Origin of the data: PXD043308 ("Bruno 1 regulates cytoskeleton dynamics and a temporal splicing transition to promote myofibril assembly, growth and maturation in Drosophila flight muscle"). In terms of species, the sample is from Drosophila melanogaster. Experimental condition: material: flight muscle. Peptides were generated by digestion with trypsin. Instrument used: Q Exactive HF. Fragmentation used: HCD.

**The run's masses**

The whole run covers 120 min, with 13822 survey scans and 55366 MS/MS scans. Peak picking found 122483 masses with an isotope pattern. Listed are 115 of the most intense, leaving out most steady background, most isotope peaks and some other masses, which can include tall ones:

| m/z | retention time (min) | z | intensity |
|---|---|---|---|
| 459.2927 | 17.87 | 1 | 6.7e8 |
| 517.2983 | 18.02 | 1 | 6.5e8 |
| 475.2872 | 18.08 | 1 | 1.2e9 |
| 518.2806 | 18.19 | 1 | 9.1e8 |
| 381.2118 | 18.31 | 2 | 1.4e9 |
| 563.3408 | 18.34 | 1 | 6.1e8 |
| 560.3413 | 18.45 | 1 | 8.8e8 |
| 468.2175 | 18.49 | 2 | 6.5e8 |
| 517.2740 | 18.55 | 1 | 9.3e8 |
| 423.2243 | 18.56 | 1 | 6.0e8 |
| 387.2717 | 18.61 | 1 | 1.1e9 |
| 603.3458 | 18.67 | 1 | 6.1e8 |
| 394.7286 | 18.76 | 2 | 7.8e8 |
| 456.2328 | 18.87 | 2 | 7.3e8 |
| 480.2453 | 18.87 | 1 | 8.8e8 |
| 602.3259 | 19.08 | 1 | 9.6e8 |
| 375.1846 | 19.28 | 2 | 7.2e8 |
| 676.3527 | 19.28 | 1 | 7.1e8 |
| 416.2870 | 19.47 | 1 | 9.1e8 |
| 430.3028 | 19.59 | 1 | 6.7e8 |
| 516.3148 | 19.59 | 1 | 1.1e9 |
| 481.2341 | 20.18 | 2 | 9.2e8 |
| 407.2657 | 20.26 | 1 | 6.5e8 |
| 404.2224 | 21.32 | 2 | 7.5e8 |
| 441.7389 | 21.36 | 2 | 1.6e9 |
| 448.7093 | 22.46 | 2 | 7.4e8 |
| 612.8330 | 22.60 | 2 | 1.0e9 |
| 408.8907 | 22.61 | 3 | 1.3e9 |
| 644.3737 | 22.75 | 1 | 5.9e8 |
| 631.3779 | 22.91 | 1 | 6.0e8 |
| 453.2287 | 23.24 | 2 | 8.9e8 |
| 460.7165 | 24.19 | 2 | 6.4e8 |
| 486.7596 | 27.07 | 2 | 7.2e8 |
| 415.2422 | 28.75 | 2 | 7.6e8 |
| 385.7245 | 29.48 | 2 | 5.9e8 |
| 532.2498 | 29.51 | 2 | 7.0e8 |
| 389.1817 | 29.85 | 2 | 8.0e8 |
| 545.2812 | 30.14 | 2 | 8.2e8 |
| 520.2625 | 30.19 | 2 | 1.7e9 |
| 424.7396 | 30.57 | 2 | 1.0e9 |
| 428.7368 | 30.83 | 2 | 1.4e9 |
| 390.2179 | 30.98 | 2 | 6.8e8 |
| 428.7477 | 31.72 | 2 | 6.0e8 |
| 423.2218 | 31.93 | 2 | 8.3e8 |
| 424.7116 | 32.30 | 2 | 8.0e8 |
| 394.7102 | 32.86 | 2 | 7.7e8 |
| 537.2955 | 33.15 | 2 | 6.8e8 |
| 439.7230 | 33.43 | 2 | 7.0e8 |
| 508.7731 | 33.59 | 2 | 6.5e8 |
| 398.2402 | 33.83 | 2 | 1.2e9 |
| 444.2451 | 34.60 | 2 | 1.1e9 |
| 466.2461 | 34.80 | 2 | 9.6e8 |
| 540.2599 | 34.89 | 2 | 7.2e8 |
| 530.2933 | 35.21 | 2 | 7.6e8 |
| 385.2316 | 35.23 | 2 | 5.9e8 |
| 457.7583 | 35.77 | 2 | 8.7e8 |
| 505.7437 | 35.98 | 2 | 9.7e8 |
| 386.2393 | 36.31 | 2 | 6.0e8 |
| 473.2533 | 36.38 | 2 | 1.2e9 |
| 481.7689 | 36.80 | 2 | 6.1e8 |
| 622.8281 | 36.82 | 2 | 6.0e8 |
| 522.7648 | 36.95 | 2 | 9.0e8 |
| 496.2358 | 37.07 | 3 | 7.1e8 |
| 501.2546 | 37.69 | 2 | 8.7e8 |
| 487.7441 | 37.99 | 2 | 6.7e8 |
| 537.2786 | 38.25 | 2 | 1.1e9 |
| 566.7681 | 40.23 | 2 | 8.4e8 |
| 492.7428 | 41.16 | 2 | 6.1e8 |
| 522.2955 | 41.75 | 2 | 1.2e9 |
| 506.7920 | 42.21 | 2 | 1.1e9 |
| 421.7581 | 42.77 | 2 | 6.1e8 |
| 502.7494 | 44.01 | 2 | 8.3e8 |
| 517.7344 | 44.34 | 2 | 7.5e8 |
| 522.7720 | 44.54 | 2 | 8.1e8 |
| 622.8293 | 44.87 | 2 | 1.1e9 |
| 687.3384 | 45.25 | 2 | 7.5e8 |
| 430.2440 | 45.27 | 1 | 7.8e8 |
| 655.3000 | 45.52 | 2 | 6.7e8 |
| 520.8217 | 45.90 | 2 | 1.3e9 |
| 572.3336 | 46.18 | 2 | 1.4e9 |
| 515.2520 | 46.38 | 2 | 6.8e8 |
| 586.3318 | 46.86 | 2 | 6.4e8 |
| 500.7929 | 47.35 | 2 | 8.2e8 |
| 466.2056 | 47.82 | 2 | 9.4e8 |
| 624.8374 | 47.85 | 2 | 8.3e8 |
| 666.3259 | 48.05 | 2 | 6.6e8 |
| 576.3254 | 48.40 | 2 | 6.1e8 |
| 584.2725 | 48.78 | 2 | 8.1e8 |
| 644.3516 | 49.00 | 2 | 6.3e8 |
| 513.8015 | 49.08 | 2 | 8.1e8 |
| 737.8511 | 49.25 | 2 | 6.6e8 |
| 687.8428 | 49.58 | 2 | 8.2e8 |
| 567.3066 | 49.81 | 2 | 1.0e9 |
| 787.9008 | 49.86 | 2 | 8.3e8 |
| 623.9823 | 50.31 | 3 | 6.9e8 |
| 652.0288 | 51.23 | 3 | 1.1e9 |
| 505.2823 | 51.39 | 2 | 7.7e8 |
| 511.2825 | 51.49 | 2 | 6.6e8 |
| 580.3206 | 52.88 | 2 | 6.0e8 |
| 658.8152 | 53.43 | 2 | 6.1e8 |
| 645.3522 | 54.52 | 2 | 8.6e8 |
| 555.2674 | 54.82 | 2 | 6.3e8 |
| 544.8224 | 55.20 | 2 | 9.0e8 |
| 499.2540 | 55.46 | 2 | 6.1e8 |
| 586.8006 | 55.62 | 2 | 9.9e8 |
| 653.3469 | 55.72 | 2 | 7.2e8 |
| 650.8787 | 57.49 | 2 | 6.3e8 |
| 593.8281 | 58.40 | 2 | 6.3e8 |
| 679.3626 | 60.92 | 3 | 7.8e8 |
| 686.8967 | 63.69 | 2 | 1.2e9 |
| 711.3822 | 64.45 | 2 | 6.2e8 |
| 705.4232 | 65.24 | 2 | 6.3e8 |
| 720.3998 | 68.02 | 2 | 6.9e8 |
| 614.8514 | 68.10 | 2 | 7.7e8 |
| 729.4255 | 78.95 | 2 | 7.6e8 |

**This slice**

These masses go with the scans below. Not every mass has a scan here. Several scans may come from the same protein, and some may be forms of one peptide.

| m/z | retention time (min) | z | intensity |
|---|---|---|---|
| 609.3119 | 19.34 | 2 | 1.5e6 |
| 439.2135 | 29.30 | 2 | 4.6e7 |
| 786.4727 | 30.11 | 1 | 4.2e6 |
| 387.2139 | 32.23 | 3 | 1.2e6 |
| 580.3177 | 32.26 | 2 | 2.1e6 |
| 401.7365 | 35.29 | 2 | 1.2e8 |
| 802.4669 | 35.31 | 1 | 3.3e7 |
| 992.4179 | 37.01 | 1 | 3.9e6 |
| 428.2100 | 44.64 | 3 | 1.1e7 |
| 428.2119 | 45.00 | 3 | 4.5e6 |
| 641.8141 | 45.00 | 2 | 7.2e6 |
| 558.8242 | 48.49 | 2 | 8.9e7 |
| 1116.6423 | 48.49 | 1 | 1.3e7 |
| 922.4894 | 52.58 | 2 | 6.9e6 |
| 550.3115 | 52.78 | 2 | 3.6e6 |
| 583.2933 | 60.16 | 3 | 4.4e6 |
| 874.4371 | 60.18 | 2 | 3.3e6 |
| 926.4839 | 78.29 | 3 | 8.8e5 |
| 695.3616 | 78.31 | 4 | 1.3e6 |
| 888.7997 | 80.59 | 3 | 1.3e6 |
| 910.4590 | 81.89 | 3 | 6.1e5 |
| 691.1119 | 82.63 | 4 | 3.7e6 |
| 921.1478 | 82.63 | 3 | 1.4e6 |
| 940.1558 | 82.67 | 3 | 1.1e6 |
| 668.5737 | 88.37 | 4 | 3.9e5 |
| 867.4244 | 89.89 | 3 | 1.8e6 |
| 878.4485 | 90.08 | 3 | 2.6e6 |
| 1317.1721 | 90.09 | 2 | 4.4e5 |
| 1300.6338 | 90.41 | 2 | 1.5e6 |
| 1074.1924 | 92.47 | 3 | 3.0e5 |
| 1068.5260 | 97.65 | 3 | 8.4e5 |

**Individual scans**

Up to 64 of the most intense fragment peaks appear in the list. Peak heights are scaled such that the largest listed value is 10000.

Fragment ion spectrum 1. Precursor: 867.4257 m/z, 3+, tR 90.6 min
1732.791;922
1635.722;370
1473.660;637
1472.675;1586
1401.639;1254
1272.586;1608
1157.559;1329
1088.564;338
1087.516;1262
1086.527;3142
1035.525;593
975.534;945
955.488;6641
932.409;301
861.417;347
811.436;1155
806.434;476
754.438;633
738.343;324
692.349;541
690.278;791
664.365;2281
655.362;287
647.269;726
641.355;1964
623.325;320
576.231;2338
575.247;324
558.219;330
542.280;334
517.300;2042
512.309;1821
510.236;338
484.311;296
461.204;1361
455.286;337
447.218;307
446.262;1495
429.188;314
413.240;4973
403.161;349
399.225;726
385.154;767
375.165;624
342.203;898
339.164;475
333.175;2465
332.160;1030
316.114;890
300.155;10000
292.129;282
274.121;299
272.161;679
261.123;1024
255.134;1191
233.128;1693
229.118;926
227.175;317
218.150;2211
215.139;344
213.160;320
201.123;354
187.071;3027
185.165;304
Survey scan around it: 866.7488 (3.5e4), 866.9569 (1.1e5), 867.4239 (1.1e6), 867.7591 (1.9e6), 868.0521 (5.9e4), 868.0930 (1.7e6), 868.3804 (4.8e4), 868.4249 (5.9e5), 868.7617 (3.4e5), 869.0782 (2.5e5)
Putative peptide: DALLVEINPYAEDAMSGFFALDAK [99%]
Source protein: Succinate--CoA ligase [ADP-forming] subunit beta, mitochondrial (ScsbetaA, Q9VHJ8)
Assignments:
- y2, 218.150
- y3, 333.175
- y4, 446.262
- y5, 517.300
- y6, 664.365
- y7, 811.436
- y9, 955.488
- y10, 1086.527
- y11, 1157.559
- y12, 1272.586
- y13, 1401.639
- y14, 1472.675
- y15, 1635.722
- b2, 187.071
- b3, 300.155
- b4, 413.240
- b5, 512.309
- b6, 641.355
- b7, 754.438
- b16, 1732.791
- y2-17, 201.123
- a3, 272.161
- a5, 484.311
- p-18(3+), 861.417
- LV-28 internal, 185.165
- LV internal, 213.160
- LL internal, 227.175
- VE internal, 229.118
- PY-28 internal, 233.128
- PY internal, 261.123
- SGF-18 internal, 274.121
- SGF internal, 292.129
- AED internal, 316.114
- PYA internal, 332.160
- LVE internal, 342.203
- NPY internal, 375.165
- LLVE internal, 455.286
- PYAE internal, 461.204
- PYAED internal, 576.231
- PYAEDA internal, 647.269

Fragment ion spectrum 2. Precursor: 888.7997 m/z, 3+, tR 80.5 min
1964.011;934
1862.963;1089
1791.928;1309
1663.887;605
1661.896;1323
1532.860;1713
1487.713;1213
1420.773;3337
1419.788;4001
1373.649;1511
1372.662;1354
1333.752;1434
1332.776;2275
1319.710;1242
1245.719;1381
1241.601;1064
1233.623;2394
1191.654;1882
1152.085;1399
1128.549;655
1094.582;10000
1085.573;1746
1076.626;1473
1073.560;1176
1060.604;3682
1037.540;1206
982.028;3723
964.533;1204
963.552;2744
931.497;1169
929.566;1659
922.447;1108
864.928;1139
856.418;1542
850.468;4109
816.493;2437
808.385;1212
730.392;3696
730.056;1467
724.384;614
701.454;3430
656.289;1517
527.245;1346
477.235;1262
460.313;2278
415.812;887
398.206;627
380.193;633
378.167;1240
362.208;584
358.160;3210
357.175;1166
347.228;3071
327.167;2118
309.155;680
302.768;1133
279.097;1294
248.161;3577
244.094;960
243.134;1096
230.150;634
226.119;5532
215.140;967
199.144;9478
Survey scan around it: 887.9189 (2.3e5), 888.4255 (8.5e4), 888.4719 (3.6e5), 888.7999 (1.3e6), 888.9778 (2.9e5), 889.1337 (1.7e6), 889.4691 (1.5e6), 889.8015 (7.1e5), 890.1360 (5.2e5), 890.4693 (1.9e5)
Putative peptide: VVYDPQTAEELSSK[Carbamidomethyl]MIDQLLVTK [90%]
Source protein: Succinate--CoA ligase [ADP-forming] subunit beta, mitochondrial (ScsbetaA, Q9VHJ8)
Assignments:
- y2, 248.161
- y3, 347.228
- y4, 460.313
- y6, 701.454
- y7, 816.493
- y8, 929.566
- y9, 1060.604
- y10, 1245.719
- y12, 1419.788
- y13, 1532.860
- y14, 1661.896
- y16(2+), 931.497
- y17(2+), 982.028
- y19(2+), 1094.582
- y20(2+), 1152.085
- y21(2+), 1233.623
- b2, 199.144
- b3, 362.208
- b4, 477.235
- y2-18, 230.150
- y18-17(2+), 1037.540
- y19-18(2+), 1085.573
- b8-18, 856.418
- EL-28 internal, 215.140
- PQ internal, 226.119
- EL internal, 243.134
- DQ internal, 244.094
- YD internal, 279.097
- PQT-18 internal, 309.155
- PQT internal, 327.167
- IDQ internal, 357.175
- VYD internal, 378.167
- PQTA internal, 398.206
- PQTAE internal, 527.245
- PQTAEE internal, 656.289

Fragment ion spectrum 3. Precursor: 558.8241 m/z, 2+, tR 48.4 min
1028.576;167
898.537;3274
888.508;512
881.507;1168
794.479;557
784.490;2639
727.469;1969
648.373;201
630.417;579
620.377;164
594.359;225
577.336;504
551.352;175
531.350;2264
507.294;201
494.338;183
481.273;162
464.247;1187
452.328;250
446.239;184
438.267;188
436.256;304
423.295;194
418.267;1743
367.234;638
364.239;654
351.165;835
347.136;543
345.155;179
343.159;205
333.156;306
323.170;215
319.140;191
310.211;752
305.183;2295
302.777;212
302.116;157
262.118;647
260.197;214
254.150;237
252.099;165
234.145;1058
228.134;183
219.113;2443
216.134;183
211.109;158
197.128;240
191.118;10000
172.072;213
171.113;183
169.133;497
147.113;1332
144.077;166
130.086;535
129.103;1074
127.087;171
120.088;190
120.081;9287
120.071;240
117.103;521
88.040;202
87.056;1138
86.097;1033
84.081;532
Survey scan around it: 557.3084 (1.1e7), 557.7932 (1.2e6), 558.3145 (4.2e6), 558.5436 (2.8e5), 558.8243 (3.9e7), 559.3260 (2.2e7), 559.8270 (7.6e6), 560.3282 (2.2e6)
Putative peptide: AFNGPVLIASK [99%]
Source protein: Succinate--CoA ligase [ADP-forming] subunit beta, mitochondrial (ScsbetaA, Q9VHJ8)
Assignments:
- y1, 147.113
- y2, 234.145
- y3, 305.183
- y4, 418.267
- y5, 531.350
- y6, 630.417
- y7, 727.469
- y7(2+), 364.239
- y8, 784.490
- y9, 898.537
- b2, 219.113
- b3, 333.156
- y1-18, 129.103
- y1-17, 130.086
- y2-18, 216.134
- y9-17, 881.507
- y10-17, 1028.576
- a2, 191.118
- NG-28 internal, 144.077
- PV-28 internal, 169.133
- NG internal, 172.072
- PV internal, 197.128
- GPV internal, 254.150
- FN internal, 262.118
- PVL internal, 310.211
- FNG internal, 319.140
- GPVL internal, 367.234
- PVLI internal, 423.295
- PVLIA internal, 494.338
- K-17 immonium, 84.081
- L/I immonium, 86.097
- N immonium, 87.056
- F immonium, 120.081

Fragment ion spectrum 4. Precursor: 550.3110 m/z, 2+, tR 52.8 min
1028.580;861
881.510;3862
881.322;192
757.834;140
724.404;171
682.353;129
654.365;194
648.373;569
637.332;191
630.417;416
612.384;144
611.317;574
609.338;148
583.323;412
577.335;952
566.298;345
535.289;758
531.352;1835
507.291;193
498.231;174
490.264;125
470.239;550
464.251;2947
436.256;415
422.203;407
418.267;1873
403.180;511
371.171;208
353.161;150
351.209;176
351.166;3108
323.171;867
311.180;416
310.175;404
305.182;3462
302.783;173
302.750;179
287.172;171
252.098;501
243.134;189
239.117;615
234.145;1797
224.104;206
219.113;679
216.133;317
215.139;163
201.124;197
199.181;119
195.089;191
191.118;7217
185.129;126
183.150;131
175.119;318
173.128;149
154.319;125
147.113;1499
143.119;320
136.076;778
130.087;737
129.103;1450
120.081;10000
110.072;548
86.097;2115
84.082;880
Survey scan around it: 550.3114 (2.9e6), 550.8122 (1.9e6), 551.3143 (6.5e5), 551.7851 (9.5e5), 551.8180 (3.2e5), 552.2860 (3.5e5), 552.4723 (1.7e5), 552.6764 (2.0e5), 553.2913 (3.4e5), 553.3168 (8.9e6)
Against scan 3, the neutral mass is about 17.03 Da lighter. The peaks in common include scan 3's b2, y1, y2, y3, y4, y5 and y6. Shifted by that mass: that scan's y9 to 881.510.
Putative peptide: AFN[Ammonia-loss]GPVLIASK [70%]
Source protein: Succinate--CoA ligase [ADP-forming] subunit beta, mitochondrial (ScsbetaA, Q9VHJ8), if the peptide is right
Assignments:
- y1, 147.113
- y2, 234.145
- y3, 305.182
- y4, 418.267
- y5, 531.352
- y6, 630.417
- y9, 881.510
- y10, 1028.580
- b2, 219.113
- b7, 682.353
- y1-18, 129.103
- y1-17, 130.087
- y2-18, 216.133
- y3-18, 287.172
- a2, 191.118
- a7, 654.365
- IA internal, 185.129
- N[Ammonia-loss]GP internal, 252.098
- N[Ammonia-loss]GPV internal, 351.166
- K-17 immonium, 84.082
- L/I immonium, 86.097
- F immonium, 120.081

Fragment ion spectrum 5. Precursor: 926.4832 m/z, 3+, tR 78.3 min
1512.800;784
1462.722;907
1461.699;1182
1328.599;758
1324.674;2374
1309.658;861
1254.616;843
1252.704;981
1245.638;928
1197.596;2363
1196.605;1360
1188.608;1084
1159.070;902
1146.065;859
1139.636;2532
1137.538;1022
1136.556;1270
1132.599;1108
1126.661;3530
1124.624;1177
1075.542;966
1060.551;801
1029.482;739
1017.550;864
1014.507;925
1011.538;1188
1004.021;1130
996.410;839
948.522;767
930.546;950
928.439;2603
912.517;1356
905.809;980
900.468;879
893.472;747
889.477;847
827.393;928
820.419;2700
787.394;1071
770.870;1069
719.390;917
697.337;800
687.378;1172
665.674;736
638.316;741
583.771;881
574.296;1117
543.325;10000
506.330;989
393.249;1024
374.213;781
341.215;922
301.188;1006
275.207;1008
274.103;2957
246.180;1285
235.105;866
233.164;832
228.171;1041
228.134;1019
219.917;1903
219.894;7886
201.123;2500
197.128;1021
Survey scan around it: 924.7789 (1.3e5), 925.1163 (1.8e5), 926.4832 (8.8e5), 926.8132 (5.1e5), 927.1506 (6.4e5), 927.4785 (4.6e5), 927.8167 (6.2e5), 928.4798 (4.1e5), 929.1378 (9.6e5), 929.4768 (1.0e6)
Putative peptide: KVGLGGDGEDTHVQM[Oxidation]LLNLYDLFVK [90%]
Source protein: Succinate--CoA ligase [ADP-forming] subunit beta, mitochondrial (ScsbetaA, Q9VHJ8)
Assignments:
- y2, 246.180
- y3, 393.249
- y3(2+), 197.128
- y4, 506.330
- y8, 1011.538
- y9, 1124.624
- y12, 1512.800
- b2, 228.171
- b10, 928.439
- b11, 1029.482
- b12(2+), 583.771
- b14(2+), 697.337
- b15(2+), 770.870
- b16(2+), 827.393
- b21(2+), 1136.556

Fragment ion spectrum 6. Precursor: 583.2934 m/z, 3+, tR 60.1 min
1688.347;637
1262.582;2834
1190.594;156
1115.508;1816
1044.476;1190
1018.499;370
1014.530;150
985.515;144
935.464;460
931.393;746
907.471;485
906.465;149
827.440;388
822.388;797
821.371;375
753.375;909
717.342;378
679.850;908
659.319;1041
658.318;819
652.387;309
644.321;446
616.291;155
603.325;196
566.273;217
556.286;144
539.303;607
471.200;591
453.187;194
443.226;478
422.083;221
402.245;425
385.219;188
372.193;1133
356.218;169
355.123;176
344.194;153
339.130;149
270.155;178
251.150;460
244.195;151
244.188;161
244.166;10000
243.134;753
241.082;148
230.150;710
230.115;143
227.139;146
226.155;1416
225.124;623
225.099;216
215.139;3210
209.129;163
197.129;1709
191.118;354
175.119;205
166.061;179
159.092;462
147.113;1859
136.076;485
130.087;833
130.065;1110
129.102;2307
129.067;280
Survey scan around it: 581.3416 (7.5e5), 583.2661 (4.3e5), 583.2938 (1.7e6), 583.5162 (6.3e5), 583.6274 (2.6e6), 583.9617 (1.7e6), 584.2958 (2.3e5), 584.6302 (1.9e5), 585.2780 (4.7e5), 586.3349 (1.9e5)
Putative peptide: ELFALRDWTQEDPK [99%]
Source protein: Succinate--CoA ligase [ADP-forming] subunit beta, mitochondrial (ScsbetaA, Q9VHJ8)
Assignments:
- y1, 147.113
- y2, 244.166
- y5, 616.291
- y6, 717.342
- y10(2+), 644.321
- y12(2+), 753.375
- b2, 243.134
- y1-18, 129.102
- y1-17, 130.087
- y2-18, 226.155
- y2-17, 227.139
- b2-18, 225.124
- b3-18, 372.193
- b4-18, 443.226
- b7-18, 827.440
- a2, 215.139
- TQ internal, 230.115
- LRD internal, 385.219
- W immonium, 159.092

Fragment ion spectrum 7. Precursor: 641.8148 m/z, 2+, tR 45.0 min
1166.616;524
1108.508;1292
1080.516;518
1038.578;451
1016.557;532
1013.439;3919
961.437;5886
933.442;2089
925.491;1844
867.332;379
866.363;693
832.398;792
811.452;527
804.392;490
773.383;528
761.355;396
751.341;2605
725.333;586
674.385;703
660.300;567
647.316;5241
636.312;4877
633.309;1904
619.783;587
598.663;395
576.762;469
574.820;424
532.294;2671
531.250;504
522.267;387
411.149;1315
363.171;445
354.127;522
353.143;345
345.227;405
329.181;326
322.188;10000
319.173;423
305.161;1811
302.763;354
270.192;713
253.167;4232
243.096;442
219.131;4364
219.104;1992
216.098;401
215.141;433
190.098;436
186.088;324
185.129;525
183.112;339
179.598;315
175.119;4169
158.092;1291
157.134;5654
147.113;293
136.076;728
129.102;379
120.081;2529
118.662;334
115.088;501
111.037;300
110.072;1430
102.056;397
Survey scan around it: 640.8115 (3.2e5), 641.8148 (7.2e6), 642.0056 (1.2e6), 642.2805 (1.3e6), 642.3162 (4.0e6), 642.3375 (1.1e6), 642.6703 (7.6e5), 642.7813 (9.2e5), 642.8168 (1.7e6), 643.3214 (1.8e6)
Putative peptide: LRFDDNAEFR [99%]
Source protein: Succinate--CoA ligase [ADP-forming] subunit beta, mitochondrial (ScsbetaA, Q9VHJ8)
Assignments:
- y1, 175.119
- y2, 322.188
- y4, 522.267
- y5, 636.312
- y6, 751.341
- y7, 866.363
- y8, 1013.439
- b2, 270.192
- b4, 532.294
- b5, 647.316
- b6, 761.355
- b7, 832.398
- b8, 961.437
- b9, 1108.508
- y1-17, 158.092
- y2-17, 305.161
- y9-17(2+), 576.762
- b2-17, 253.167
- a8, 933.442
- a9, 1080.516
- p-17(2+), 633.309
- NA internal, 186.088
- E immonium, 102.056
- F immonium, 120.081
Apparently also in the isolation window: AINSSGEVQINHTVEVAR (3+, m/z 642.00): b2 185.129, y3 345.227, y6 674.385, y8 925.491, y9 1038.578

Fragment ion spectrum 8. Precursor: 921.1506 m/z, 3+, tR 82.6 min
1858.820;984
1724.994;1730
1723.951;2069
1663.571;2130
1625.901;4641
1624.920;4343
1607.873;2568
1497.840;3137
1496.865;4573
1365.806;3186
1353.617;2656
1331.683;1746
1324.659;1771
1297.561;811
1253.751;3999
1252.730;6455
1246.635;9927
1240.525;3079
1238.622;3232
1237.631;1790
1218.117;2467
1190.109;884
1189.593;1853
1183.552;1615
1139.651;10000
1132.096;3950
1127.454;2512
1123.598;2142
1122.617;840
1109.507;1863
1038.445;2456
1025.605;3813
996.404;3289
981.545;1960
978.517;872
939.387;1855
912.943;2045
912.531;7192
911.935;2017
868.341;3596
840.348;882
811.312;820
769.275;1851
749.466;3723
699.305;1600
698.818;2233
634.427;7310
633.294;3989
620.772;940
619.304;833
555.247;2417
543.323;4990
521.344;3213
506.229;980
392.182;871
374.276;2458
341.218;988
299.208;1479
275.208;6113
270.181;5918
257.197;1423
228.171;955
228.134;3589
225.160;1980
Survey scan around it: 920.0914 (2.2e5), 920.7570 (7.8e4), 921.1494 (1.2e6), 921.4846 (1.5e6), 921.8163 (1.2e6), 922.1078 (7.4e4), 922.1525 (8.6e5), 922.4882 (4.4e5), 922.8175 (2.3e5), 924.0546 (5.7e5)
Putative peptide: VGLGGDGEDTHVQMLLNLYDLFVKK [99%]
Source protein: Succinate--CoA ligase [ADP-forming] subunit beta, mitochondrial (ScsbetaA, Q9VHJ8)
Assignments:
- y2, 275.208
- y3, 374.276
- y4, 521.344
- y5, 634.427
- y6, 749.466
- y7, 912.531
- y8, 1025.605
- y9, 1139.651
- y10, 1252.730
- y11, 1365.806
- y12, 1496.865
- y13, 1624.920
- y14, 1723.951
- y16(2+), 981.545
- y19(2+), 1132.096
- y20(2+), 1189.593
- y21(2+), 1218.117
- y22(2+), 1246.635
- y24(2+), 1331.683
- b3, 270.181
- b11, 1038.445
- b13(2+), 633.294
- b14(2+), 698.818
- y2-18, 257.197
- y9-17, 1122.617
- y13-17, 1607.873
- y19-17(2+), 1123.598
- y22-18(2+), 1237.631
- VQ internal, 228.134
- VK internal, 228.171
- LLN internal, 341.218
- LYD internal, 392.182

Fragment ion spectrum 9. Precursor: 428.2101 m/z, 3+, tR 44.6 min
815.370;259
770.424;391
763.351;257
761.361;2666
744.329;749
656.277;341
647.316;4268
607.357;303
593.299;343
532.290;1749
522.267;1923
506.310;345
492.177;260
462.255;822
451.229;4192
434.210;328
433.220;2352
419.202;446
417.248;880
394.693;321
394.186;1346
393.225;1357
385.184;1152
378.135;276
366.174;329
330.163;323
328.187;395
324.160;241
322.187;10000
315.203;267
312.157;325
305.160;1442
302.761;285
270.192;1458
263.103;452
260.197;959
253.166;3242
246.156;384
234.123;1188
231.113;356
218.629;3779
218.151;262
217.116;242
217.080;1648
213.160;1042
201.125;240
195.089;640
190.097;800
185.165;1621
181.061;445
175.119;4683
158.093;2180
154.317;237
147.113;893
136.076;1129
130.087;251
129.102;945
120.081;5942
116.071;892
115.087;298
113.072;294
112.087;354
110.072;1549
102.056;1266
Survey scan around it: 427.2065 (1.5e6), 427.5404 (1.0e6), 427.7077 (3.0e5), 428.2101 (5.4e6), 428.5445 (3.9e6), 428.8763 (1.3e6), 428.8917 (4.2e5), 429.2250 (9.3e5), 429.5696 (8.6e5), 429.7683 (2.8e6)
The same neutral mass as scan 7, at another charge and at about the same time. Recurring here: that scan's b2, b4, b5, b6, y1, y2 and y4.
Putative peptide: LRFDDNAEFR [99%]
Source protein: Succinate--CoA ligase [ADP-forming] subunit beta, mitochondrial (ScsbetaA, Q9VHJ8)
Assignments:
- y1, 175.119
- y2, 322.187
- y3, 451.229
- y4, 522.267
- b2, 270.192
- b4, 532.290
- b5, 647.316
- b5(2+), 324.160
- b6, 761.361
- y1-17, 158.093
- y2-17, 305.160
- y3-18, 433.220
- y3-18(2+), 217.116
- b2-17, 253.166
- b6-17, 744.329
- b7-17, 815.370
- FD internal, 263.103
- RFD internal, 419.202
- E immonium, 102.056
- R-17 immonium, 112.087
- F immonium, 120.081

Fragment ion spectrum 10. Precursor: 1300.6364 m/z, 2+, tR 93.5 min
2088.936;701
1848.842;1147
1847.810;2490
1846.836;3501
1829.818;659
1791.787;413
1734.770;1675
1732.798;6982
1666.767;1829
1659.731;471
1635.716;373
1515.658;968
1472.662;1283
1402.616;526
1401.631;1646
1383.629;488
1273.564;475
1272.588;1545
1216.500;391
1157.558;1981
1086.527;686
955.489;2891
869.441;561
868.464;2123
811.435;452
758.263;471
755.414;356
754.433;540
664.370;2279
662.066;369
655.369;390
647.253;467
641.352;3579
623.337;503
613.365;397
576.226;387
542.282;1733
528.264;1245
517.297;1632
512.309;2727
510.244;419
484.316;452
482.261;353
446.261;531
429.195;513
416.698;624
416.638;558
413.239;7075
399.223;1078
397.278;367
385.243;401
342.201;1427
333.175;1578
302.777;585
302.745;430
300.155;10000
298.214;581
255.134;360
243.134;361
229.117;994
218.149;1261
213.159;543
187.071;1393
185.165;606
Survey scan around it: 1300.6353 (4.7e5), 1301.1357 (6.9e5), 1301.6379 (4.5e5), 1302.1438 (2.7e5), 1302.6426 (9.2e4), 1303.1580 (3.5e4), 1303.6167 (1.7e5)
Same neutral mass as scan 1, in a different charge state, but 3 min later. Recurring here: scan 1's y7, y9, y10, y11, y12, y13, y14 and y15.
Putative peptide: DALLVEINPYAEDAMSGFFALDAK [99%]
Source protein: Succinate--CoA ligase [ADP-forming] subunit beta, mitochondrial (ScsbetaA, Q9VHJ8)
Assignments:
- y2, 218.149
- y3, 333.175
- y4, 446.261
- y5, 517.297
- y6, 664.370
- y7, 811.435
- y9, 955.489
- y10, 1086.527
- y11, 1157.558
- y12, 1272.588
- y13, 1401.631
- y14, 1472.662
- y15, 1635.716
- y17, 1846.836
- y19, 2088.936
- b2, 187.071
- b3, 300.155
- b4, 413.239
- b5, 512.309
- b6, 641.352
- b7, 754.433
- b8, 868.464
- b16, 1732.798
- y13-18, 1383.629
- y17-17, 1829.818
- b6-18, 623.337
- a4, 385.243
- LV-28 internal, 185.165
- LV internal, 213.159
- VE internal, 229.117
- EI internal, 243.134
- ALL internal, 298.214
- LVE internal, 342.201
- ALLV internal, 397.278
- PYAED internal, 576.226

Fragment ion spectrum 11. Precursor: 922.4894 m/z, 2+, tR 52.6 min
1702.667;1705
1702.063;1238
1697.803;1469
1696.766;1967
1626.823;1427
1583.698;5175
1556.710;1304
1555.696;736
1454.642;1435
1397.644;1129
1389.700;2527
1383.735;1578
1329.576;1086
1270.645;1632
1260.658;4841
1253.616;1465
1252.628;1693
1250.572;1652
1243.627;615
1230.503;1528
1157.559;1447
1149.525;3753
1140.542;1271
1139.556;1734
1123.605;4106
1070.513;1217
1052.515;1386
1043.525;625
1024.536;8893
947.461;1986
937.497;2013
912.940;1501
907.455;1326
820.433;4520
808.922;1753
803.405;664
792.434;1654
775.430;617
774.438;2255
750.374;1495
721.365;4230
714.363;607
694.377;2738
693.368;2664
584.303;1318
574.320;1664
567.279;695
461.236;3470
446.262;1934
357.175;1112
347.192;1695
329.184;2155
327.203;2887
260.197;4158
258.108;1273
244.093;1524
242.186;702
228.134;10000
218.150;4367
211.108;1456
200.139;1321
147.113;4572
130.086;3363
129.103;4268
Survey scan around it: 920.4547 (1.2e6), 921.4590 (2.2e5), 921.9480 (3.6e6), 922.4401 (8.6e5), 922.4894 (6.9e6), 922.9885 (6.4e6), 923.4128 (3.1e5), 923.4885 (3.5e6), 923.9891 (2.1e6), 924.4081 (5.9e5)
Putative peptide: LNVQEHVSYSLLNEAK [90%]
Source protein: Succinate--CoA ligase [ADP-forming] subunit beta, mitochondrial (ScsbetaA, Q9VHJ8)
Assignments:
- y1, 147.113
- y2, 218.150
- y3, 347.192
- y4, 461.236
- y5, 574.320
- y7, 774.438
- y8, 937.497
- y9, 1024.536
- y10, 1123.605
- y11, 1260.658
- y12, 1389.700
- y14(2+), 808.922
- b2, 228.134
- b3, 327.203
- b5, 584.303
- b6, 721.365
- b7, 820.433
- b8, 907.455
- b10, 1157.559
- b11, 1270.645
- b12, 1383.735
- b14, 1626.823
- y1-18, 129.103
- y1-17, 130.086
- y3-18, 329.184
- y11-17, 1243.627
- y13-18(2+), 750.374
- b2-17, 211.108
- b5-17, 567.279
- b7-17, 803.405
- b9-18, 1052.515
- b10-18, 1139.556
- b10-17, 1140.542
- b11-18, 1252.628
- b11-17, 1253.616
- a2, 200.139
- a6, 693.368
- a7, 792.434
- NE internal, 244.093
- QE internal, 258.108
- VQE internal, 357.175

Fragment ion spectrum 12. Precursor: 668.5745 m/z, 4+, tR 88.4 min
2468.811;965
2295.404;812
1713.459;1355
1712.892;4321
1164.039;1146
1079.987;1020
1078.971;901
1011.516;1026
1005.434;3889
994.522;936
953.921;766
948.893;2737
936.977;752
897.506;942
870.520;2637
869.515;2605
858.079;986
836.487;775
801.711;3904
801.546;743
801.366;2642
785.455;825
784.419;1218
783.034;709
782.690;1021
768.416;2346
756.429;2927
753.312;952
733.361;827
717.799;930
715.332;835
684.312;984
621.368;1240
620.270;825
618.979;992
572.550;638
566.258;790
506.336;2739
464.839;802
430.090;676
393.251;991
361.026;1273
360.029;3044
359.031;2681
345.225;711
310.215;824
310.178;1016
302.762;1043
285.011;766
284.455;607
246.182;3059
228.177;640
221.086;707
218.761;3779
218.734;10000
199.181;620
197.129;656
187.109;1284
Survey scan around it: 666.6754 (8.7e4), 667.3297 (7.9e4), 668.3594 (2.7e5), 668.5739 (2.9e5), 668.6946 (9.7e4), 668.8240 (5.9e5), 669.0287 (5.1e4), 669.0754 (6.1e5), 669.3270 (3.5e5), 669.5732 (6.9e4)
Putative peptide: VGLGGDGEDTHVQMLLNLYDLFVK plus a calcium ion in place of two protons (+37.947 Da), site not determined [40%]
Source protein: Succinate--CoA ligase [ADP-forming] subunit beta, mitochondrial (ScsbetaA, Q9VHJ8), if the peptide is right
Assignments:
- y2, 246.182
- y3, 393.251
- y3(2+), 197.129
- y4, 506.336
- y5, 621.368
- y6, 784.419
- y7, 897.506
- y21(3+), 801.366
- y23(3+), 858.079
- b14(2+), 717.799
- y8-17, 994.522
- y20-18(2+), 1164.039

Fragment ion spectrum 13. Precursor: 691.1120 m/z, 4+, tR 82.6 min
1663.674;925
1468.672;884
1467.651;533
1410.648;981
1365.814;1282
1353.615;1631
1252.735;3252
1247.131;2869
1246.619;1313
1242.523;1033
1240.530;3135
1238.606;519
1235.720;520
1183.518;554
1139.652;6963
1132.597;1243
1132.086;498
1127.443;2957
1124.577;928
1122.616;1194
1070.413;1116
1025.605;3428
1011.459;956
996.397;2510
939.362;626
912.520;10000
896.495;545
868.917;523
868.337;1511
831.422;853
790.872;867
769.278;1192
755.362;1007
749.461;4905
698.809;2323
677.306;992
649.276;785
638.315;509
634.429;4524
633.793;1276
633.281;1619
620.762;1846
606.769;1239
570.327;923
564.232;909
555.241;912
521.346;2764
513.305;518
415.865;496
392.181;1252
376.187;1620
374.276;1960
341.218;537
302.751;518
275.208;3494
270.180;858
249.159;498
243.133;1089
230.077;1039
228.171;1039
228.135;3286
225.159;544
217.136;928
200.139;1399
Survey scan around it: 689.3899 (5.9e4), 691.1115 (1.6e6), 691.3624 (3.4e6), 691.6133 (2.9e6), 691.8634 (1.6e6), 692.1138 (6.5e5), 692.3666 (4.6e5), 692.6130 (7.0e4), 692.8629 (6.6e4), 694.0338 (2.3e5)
Same neutral mass as scan 8, in a different charge state and at about the same time. Recurring here: that scan's y6, y7, y8, y9, y10, y11, y19(2+) and y22(2+).
Putative peptide: VGLGGDGEDTHVQMLLNLYDLFVKK [99%]
Source protein: Succinate--CoA ligase [ADP-forming] subunit beta, mitochondrial (ScsbetaA, Q9VHJ8)
Assignments:
- y2, 275.208
- y3, 374.276
- y4, 521.346
- y5, 634.429
- y6, 749.461
- y7, 912.520
- y8, 1025.605
- y8(2+), 513.305
- y9, 1139.652
- y9(2+), 570.327
- y10, 1252.735
- y11, 1365.814
- y19(2+), 1132.086
- y22(2+), 1246.619
- y22(3+), 831.422
- b3, 270.180
- b14(2+), 698.809
- b15(2+), 755.362
- b17(2+), 868.917
- y9-17, 1122.616
- VQ-28 internal, 200.139
- VQ internal, 228.135
- VK internal, 228.171
- GGD internal, 230.077
- LLN internal, 341.218
- DLF internal, 376.187
- LYD internal, 392.181
- y19(2+)+i, 1132.597
- y22(2+)+i, 1247.131

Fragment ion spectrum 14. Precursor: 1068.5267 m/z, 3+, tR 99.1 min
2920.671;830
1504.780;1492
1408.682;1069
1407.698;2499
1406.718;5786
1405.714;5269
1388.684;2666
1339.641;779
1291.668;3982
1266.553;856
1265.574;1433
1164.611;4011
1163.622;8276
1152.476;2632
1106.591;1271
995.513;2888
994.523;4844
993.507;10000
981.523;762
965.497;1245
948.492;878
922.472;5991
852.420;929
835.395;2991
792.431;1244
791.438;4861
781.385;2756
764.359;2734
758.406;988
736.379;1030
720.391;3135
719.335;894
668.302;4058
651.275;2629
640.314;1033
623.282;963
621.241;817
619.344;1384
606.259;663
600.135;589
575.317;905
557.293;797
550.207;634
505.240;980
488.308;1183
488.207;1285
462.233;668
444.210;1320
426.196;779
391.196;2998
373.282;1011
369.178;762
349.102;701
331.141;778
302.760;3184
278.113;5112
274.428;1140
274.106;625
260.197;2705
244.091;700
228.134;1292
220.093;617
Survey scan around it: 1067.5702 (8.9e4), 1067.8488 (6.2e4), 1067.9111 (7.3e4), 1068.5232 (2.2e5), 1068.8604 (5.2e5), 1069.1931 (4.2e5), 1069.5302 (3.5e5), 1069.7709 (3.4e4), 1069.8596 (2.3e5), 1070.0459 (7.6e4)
Putative peptide: YNLNYIALDGTIGC[Carbamidomethyl]MVNGAGLAMATMDIIK [99%]
Source protein: Succinate--CoA ligase [ADP-forming] subunit beta, mitochondrial (ScsbetaA, Q9VHJ8)
Assignments:
- y2, 260.197
- y3, 373.282
- y4, 488.308
- y5, 619.344
- y6, 720.391
- y7, 791.438
- y8, 922.472
- y9, 993.507
- y10, 1106.591
- y11, 1163.622
- y13, 1291.668
- y14, 1405.714
- y15, 1504.780
- b2, 278.113
- b3, 391.196
- b4, 505.240
- b5, 668.302
- b6, 781.385
- b7, 852.420
- b8, 965.497
- y14-17, 1388.684
- b4-17, 488.207
- b5-17, 651.275
- b6-17, 764.359
- b7-17, 835.395
- b8-17, 948.492
- NL internal, 228.134
- IGC[Carbamidomethyl] internal, 331.141
- NYIA internal, 462.233
- y14+i, 1406.718

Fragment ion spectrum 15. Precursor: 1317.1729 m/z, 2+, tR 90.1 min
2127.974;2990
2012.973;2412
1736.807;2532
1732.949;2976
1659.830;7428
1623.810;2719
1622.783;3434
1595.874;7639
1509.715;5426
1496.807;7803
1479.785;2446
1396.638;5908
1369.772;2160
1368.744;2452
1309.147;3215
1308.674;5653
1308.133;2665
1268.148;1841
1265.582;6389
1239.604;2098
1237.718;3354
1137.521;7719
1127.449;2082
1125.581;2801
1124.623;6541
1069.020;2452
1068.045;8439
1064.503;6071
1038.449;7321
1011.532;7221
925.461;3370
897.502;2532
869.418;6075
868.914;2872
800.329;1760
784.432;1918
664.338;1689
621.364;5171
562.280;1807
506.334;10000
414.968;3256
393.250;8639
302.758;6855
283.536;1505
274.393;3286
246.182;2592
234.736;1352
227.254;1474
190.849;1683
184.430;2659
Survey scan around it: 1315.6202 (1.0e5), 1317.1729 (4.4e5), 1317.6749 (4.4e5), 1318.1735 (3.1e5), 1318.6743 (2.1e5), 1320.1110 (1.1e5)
Relative to scan 13, this peptide measures about 128.09 Da lighter. Shared peaks include scan 13's b17(2+). Shifted by that mass: scan 13's y3 to 246.182 (y2 here), y4 to 393.250 (y3 here), y5 to 506.334 (y4 here), y6 to 621.364 (y5 here), y7 to 784.432 (y6 here).
Putative peptide: VGLGGDGEDTHVQMLLNLYDLFVK [99%]
Source protein: Succinate--CoA ligase [ADP-forming] subunit beta, mitochondrial (ScsbetaA, Q9VHJ8)
Assignments:
- y2, 246.182
- y3, 393.250
- y4, 506.334
- y5, 621.364
- y6, 784.432
- y7, 897.502
- y8, 1011.532
- y9, 1124.623
- y10, 1237.718
- y11, 1368.744
- y12, 1496.807
- y13, 1595.874
- y14, 1732.949
- y18(2+), 1068.045
- y19(2+), 1125.581
- b9, 800.329
- b11, 1038.449
- b12, 1137.521
- b13, 1265.582
- b14, 1396.638
- b15, 1509.715
- b16, 1622.783
- b17, 1736.807
- b17(2+), 868.914
- b18(2+), 925.461
- b19, 2012.973
- b20, 2127.974
- b20(2+), 1064.503
- y12-17, 1479.785
- p-17(2+), 1308.674

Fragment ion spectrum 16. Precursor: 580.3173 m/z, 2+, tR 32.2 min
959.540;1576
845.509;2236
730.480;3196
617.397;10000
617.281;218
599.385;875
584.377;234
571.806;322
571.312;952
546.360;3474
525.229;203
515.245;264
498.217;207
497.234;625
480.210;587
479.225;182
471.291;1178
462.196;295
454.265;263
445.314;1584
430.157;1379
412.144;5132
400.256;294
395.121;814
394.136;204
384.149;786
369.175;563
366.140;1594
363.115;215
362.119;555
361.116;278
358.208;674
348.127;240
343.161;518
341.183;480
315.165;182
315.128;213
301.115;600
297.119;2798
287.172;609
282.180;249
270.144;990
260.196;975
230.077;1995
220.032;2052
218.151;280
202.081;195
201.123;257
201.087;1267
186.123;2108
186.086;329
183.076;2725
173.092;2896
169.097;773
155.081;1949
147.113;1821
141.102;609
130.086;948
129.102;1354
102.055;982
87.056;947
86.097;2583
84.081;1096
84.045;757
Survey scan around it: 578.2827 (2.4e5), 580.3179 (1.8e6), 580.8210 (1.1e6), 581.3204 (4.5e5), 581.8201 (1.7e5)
Putative peptide: EANDIATK[Carbamidomethyl]LK [90%]
Source protein: Succinate--CoA ligase [ADP-forming] subunit beta, mitochondrial (ScsbetaA, Q9VHJ8)
Assignments:
- y1, 147.113
- y2, 260.196
- y3, 445.314
- y4, 546.360
- y5, 617.397
- y6, 730.480
- y7, 845.509
- b2, 201.087
- b3, 315.128
- b4, 430.157
- y1-18, 129.102
- y1-17, 130.086
- y5-18, 599.385
- b2-18, 183.076
- b3-18, 297.119
- b4-18, 412.144
- b5-18, 525.229
- a1, 102.055
- a2, 173.092
- p-18(2+), 571.312
- p-17(2+), 571.806
- AN internal, 186.086
- ND-28 internal, 202.081
- ND internal, 230.077
- TK[Carbamidomethyl] internal, 287.172
- AND internal, 301.115
- NDI internal, 343.161
- ATK[Carbamidomethyl] internal, 358.208
- TK[Carbamidomethyl]L internal, 400.256
- IATK[Carbamidomethyl] internal, 471.291
- E-18 immonium, 84.045
- K-17 immonium, 84.081
- L/I immonium, 86.097
- N immonium, 87.056

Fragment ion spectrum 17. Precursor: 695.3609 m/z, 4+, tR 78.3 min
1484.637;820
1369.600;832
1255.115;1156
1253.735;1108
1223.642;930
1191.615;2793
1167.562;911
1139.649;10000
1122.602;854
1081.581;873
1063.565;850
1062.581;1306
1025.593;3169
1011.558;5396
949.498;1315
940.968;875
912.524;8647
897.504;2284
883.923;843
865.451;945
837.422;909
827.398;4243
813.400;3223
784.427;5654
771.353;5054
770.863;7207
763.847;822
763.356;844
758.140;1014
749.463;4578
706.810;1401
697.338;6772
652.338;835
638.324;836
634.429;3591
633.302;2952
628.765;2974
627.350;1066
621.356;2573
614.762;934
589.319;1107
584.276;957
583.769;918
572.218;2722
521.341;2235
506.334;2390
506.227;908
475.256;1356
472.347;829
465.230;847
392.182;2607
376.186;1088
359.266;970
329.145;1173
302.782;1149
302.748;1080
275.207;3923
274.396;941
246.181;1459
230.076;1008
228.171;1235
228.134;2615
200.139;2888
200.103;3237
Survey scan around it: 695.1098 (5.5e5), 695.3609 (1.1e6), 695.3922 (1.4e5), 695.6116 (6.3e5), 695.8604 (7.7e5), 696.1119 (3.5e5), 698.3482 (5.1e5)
Putative peptide: KVGLGGDGEDTHVQM[Oxidation]LLNLYDLFVK via the M+1 peak [99%]
Source protein: Succinate--CoA ligase [ADP-forming] subunit beta, mitochondrial (ScsbetaA, Q9VHJ8)
Assignments:
- y2, 246.181
- y4, 506.334
- y5, 621.356
- y6, 784.427
- y7, 897.504
- y8, 1011.558
- b2, 228.171
- b7, 627.350
- b9, 813.400
- b12(2+), 583.769
- b13(2+), 633.302
- b14(2+), 697.338
- b14(3+), 465.230
- b15(2+), 770.863
- b16(2+), 827.398
- b18(2+), 940.968
- GLG internal, 228.134
- GGD internal, 230.076
- DLF internal, 376.186
- LYD internal, 392.182
- DLFV internal, 475.256
- NLYD internal, 506.227

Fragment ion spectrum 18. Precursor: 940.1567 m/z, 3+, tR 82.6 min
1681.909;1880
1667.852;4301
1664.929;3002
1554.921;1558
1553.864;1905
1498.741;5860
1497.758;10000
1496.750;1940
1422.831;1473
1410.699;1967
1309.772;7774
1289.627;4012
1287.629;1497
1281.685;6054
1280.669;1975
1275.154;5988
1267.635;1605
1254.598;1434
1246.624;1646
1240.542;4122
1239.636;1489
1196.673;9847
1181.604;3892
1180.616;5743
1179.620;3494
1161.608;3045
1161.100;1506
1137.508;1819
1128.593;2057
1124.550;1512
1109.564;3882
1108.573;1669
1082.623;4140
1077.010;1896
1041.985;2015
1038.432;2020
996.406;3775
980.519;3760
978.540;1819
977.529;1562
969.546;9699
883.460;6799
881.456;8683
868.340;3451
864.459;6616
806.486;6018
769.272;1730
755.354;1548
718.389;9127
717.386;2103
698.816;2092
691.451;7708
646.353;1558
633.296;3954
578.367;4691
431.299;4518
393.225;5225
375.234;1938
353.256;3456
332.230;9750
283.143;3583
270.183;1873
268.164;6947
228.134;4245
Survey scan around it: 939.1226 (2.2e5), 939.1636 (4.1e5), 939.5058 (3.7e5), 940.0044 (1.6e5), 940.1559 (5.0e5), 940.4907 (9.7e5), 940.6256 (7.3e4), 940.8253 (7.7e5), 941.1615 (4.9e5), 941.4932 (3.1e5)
Against scan 8, the neutral mass is about 57.02 Da heavier. Shared peaks include that scan's b3, b11, b13(2+) and b14(2+). Shifted by that mass: scan 8's y2 to 332.230, y3 to 431.299, y4 to 578.367, y5 to 691.451, y6 to 806.486.
Putative peptide: VGLGGDGEDTHVQMLLNLYDLFVK[Carbamidomethyl]K [65%]; else VGLGGDGEDTHVQMLLNLYDLFVKK[Carbamidomethyl] [5%]
The fragments leave the site open.
Source protein: Succinate--CoA ligase [ADP-forming] subunit beta, mitochondrial (ScsbetaA, Q9VHJ8), if the peptide is right
Assignments (first sequence):
- y2, 332.230
- y3, 431.299
- y4, 578.367
- y5, 691.451
- y6, 806.486
- y7, 969.546
- y8, 1082.623
- y9, 1196.673
- y10, 1309.772
- y11, 1422.831
- y12, 1553.864
- y13, 1681.909
- y21(2+), 1246.624
- y22(2+), 1275.154
- b3, 270.183
- b11, 1038.432
- b12, 1137.508
- b13(2+), 633.296
- b14(2+), 698.816
- b15(2+), 755.354
- y9-17, 1179.620
- y13-17, 1664.929
- GLG internal, 228.134

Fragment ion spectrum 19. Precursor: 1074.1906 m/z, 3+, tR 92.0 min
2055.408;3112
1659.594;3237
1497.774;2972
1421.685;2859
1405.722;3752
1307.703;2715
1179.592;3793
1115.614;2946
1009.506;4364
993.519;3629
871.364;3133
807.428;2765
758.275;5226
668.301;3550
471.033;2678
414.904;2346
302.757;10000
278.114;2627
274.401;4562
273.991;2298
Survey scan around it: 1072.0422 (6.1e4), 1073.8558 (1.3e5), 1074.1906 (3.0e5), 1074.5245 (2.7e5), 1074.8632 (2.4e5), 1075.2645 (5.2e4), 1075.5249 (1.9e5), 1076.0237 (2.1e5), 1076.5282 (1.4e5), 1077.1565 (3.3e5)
Putative peptide: YNLNYIALDGTIGC[Carbamidomethyl]MVNGAGLAMATM[Oxidation]DIIK via the M+1 peak [40%]; else YNLNYIALDGTIGC[Carbamidomethyl]MVN[Deamidated]GAGLAMATM[Oxidation]DIIK [15%]
A deamidated peptide is hard to tell from a heavier isotope of the unmodified one.
Source protein: Succinate--CoA ligase [ADP-forming] subunit beta, mitochondrial (ScsbetaA, Q9VHJ8), if the peptide is right
Assignments (first sequence):
- y7, 807.428
- y9, 1009.506
- y11, 1179.592
- b2, 278.114
- b5, 668.301
- y11-64, 1115.614

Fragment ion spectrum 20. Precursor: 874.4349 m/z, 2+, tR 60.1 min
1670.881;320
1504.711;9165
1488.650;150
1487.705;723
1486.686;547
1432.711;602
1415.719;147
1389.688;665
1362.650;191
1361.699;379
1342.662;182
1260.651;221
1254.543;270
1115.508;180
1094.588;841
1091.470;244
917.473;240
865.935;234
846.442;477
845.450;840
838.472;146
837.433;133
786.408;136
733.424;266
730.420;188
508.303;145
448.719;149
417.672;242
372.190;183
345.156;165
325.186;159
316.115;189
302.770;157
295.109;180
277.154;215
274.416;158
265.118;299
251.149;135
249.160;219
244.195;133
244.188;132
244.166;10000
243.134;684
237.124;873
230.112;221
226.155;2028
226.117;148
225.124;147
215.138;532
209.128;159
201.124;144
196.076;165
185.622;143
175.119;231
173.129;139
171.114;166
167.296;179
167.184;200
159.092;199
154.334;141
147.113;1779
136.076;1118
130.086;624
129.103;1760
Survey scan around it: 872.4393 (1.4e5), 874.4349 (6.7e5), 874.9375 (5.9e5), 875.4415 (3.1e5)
The same neutral mass as scan 6, in a different charge state and at about the same time. Shared peaks include that scan's b2, y1 and y2.
Putative peptide: ELFALRDWTQEDPK [99%]
Source protein: Succinate--CoA ligase [ADP-forming] subunit beta, mitochondrial (ScsbetaA, Q9VHJ8)
Assignments:
- y1, 147.113
- y2, 244.166
- b2, 243.134
- b6, 730.420
- b7, 845.450
- b10, 1260.651
- b11, 1389.688
- b12, 1504.711
- y1-18, 129.103
- y1-17, 130.086
- y2-18, 226.155
- b2-18, 225.124
- b3-18, 372.190
- b12-18, 1486.686
- a2, 215.138
- p-17(2+), 865.935
- TQ internal, 230.112
- W immonium, 159.092

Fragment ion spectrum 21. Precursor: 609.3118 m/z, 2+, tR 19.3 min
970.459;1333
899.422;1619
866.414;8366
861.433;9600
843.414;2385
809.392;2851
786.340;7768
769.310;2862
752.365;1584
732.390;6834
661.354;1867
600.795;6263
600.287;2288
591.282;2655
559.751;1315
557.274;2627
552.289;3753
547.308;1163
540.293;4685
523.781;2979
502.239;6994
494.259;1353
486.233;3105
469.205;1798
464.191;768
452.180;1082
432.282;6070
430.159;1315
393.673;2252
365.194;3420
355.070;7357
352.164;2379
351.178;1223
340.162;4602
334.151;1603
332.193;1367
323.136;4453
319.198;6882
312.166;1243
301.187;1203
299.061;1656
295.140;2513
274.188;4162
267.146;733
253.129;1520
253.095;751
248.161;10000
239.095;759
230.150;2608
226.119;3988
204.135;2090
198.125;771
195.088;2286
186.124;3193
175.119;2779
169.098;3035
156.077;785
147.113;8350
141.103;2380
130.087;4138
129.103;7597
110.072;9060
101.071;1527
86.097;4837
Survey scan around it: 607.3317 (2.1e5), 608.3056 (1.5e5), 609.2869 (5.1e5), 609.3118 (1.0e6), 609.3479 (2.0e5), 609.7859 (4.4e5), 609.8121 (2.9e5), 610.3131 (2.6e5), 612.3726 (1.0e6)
Putative peptide: NGK[Carbamidomethyl]EANDIATK [75%]
Source protein: Succinate--CoA ligase [ADP-forming] subunit beta, mitochondrial (ScsbetaA, Q9VHJ8), if the peptide is right
Assignments:
- y1, 147.113
- y2, 248.161
- y3, 319.198
- y4, 432.282
- y5, 547.308
- y6, 661.354
- y7, 732.390
- y8, 861.433
- y9(2+), 523.781
- y10(2+), 552.289
- b4, 486.233
- b5, 557.274
- b7, 786.340
- b7(2+), 393.673
- b8, 899.422
- b9, 970.459
- y1-18, 129.103
- y1-17, 130.087
- y2-18, 230.150
- y3-18, 301.187
- b3-17, 340.162
- b4-17, 469.205
- b7-17, 769.310
- p-17(2+), 600.795
- EAND internal, 430.159
- L/I immonium, 86.097

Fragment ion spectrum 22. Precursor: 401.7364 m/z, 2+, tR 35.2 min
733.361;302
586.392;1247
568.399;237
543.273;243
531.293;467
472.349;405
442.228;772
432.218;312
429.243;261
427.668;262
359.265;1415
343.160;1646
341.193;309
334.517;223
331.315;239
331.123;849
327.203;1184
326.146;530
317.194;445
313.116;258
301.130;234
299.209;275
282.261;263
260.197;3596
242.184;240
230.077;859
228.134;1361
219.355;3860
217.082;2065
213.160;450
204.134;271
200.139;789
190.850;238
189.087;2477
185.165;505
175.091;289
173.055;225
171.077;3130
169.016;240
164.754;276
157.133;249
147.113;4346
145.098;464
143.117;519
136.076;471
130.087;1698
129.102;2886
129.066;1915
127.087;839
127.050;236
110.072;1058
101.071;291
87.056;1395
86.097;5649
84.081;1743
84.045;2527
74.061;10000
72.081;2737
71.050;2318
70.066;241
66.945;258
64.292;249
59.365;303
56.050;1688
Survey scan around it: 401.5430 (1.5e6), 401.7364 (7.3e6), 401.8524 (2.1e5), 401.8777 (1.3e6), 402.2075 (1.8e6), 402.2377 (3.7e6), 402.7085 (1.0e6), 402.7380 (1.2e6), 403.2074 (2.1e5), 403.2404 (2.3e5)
Putative peptide: TDNLVLK [99%]
Source protein: Succinate--CoA ligase [ADP-forming] subunit beta, mitochondrial (ScsbetaA, Q9VHJ8)
Assignments:
- y1, 147.113
- y2, 260.197
- y3, 359.265
- y4, 472.349
- y5, 586.392
- b2, 217.082
- b3, 331.123
- b5, 543.273
- y1-18, 129.102
- y1-17, 130.087
- y2-18, 242.184
- b3-18, 313.116
- a1, 74.061
- a2, 189.087
- LV-28 internal, 185.165
- NL-28 internal, 200.139
- LV internal, 213.160
- NL internal, 228.134
- DN internal, 230.077
- NLV internal, 327.203
- DNL internal, 343.160
- DNLV internal, 442.228
- V immonium, 72.081
- K-17 immonium, 84.081
- L/I immonium, 86.097
- N immonium, 87.056

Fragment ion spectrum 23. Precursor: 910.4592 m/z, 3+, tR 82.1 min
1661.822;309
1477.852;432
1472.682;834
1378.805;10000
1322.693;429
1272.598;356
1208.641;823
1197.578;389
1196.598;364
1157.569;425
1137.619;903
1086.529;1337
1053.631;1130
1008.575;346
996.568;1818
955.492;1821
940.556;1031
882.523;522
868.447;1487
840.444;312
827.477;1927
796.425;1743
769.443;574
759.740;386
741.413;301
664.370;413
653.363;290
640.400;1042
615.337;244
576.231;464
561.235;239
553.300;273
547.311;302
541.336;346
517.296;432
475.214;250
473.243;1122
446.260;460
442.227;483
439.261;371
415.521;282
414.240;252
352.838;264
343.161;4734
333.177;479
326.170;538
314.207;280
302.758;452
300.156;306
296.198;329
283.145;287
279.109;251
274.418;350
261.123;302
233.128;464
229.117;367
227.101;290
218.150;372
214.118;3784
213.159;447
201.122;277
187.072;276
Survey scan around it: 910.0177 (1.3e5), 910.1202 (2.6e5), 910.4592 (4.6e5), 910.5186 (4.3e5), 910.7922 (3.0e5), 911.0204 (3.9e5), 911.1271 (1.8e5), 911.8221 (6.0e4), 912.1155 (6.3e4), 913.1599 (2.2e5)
Putative peptide: KDALLVEINPYAEDAMSGFFALDAK via the M+1 peak [99%]
Source protein: Succinate--CoA ligase [ADP-forming] subunit beta, mitochondrial (ScsbetaA, Q9VHJ8)
Assignments:
- y2, 218.150
- y3, 333.177
- y4, 446.260
- y5, 517.296
- y6, 664.370
- y8, 868.447
- y9, 955.492
- y10, 1086.529
- y11, 1157.569
- y12, 1272.598
- y14, 1472.682
- b5, 541.336
- b6, 640.400
- b7, 769.443
- b8, 882.523
- b9, 996.568
- b10(2+), 547.311
- y2-17, 201.122
- b2-17, 227.101
- DAL internal, 300.156
- PYAED internal, 576.231

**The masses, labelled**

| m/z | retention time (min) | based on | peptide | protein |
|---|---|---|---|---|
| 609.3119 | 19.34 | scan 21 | NGK[Carbamidomethyl]EANDIATK (uncertain) | ScsbetaA, if the peptide is right |
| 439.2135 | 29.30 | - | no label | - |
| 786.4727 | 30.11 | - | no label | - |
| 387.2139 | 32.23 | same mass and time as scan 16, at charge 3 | EANDIATK[Carbamidomethyl]LK | ScsbetaA |
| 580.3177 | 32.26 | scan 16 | EANDIATK[Carbamidomethyl]LK | ScsbetaA |
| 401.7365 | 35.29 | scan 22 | TDNLVLK | ScsbetaA |
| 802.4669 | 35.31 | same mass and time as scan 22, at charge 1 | TDNLVLK | ScsbetaA |
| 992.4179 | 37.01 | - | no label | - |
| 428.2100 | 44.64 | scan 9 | LRFDDNAEFR | ScsbetaA |
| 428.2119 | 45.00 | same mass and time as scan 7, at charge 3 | LRFDDNAEFR | ScsbetaA |
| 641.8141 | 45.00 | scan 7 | LRFDDNAEFR | ScsbetaA |
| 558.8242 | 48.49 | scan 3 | AFNGPVLIASK | ScsbetaA |
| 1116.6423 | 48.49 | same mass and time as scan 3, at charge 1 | AFNGPVLIASK | ScsbetaA |
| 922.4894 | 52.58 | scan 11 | LNVQEHVSYSLLNEAK | ScsbetaA |
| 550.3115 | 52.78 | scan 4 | AFN[Ammonia-loss]GPVLIASK (uncertain) | ScsbetaA, if the peptide is right |
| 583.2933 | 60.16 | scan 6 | ELFALRDWTQEDPK | ScsbetaA |
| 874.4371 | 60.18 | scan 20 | ELFALRDWTQEDPK | ScsbetaA |
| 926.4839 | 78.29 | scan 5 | KVGLGGDGEDTHVQM[Oxidation]LLNLYDLFVK | ScsbetaA |
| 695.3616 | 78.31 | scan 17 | KVGLGGDGEDTHVQM[Oxidation]LLNLYDLFVK via the M+1 peak | ScsbetaA |
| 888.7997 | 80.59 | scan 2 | VVYDPQTAEELSSK[Carbamidomethyl]MIDQLLVTK | ScsbetaA |
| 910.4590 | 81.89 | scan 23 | KDALLVEINPYAEDAMSGFFALDAK via the M+1 peak | ScsbetaA |
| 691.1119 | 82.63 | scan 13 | VGLGGDGEDTHVQMLLNLYDLFVKK | ScsbetaA |
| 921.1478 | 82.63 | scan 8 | VGLGGDGEDTHVQMLLNLYDLFVKK | ScsbetaA |
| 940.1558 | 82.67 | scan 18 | VGLGGDGEDTHVQMLLNLYDLFVK[Carbamidomethyl]K (uncertain) | ScsbetaA, if the peptide is right |
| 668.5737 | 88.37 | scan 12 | VGLGGDGEDTHVQMLLNLYDLFVK with a calcium ion in place of two protons (+37.947 Da); the site is not settled (only a guess) | ScsbetaA, if the peptide is right |
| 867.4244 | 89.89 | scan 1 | DALLVEINPYAEDAMSGFFALDAK | ScsbetaA |
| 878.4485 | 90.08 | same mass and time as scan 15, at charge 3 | VGLGGDGEDTHVQMLLNLYDLFVK | ScsbetaA |
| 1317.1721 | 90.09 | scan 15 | VGLGGDGEDTHVQMLLNLYDLFVK | ScsbetaA |
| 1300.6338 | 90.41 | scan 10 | DALLVEINPYAEDAMSGFFALDAK | ScsbetaA |
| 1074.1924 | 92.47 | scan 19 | YNLNYIALDGTIGC[Carbamidomethyl]MVNGAGLAMATM[Oxidation]DIIK via the M+1 peak (only a guess) | ScsbetaA, if the peptide is right |
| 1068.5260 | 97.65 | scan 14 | YNLNYIALDGTIGC[Carbamidomethyl]MVNGAGLAMATMDIIK | ScsbetaA |

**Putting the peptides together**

- Scans 1, 2, 3, 5, 6, 7, 8, 9, 10, 11, 13, 14, 15, 16, 17, 20, 22 and 23: 13 peptides of Succinate--CoA ligase [ADP-forming] subunit beta, mitochondrial (ScsbetaA, Q9VHJ8). These scans cover residues 38-53, 67-83, 106-128, 161-171, 210-269, 272-285 and 292-321 of its 502 residues. Scans 4, 12, 18, 19 and 21 may belong here too.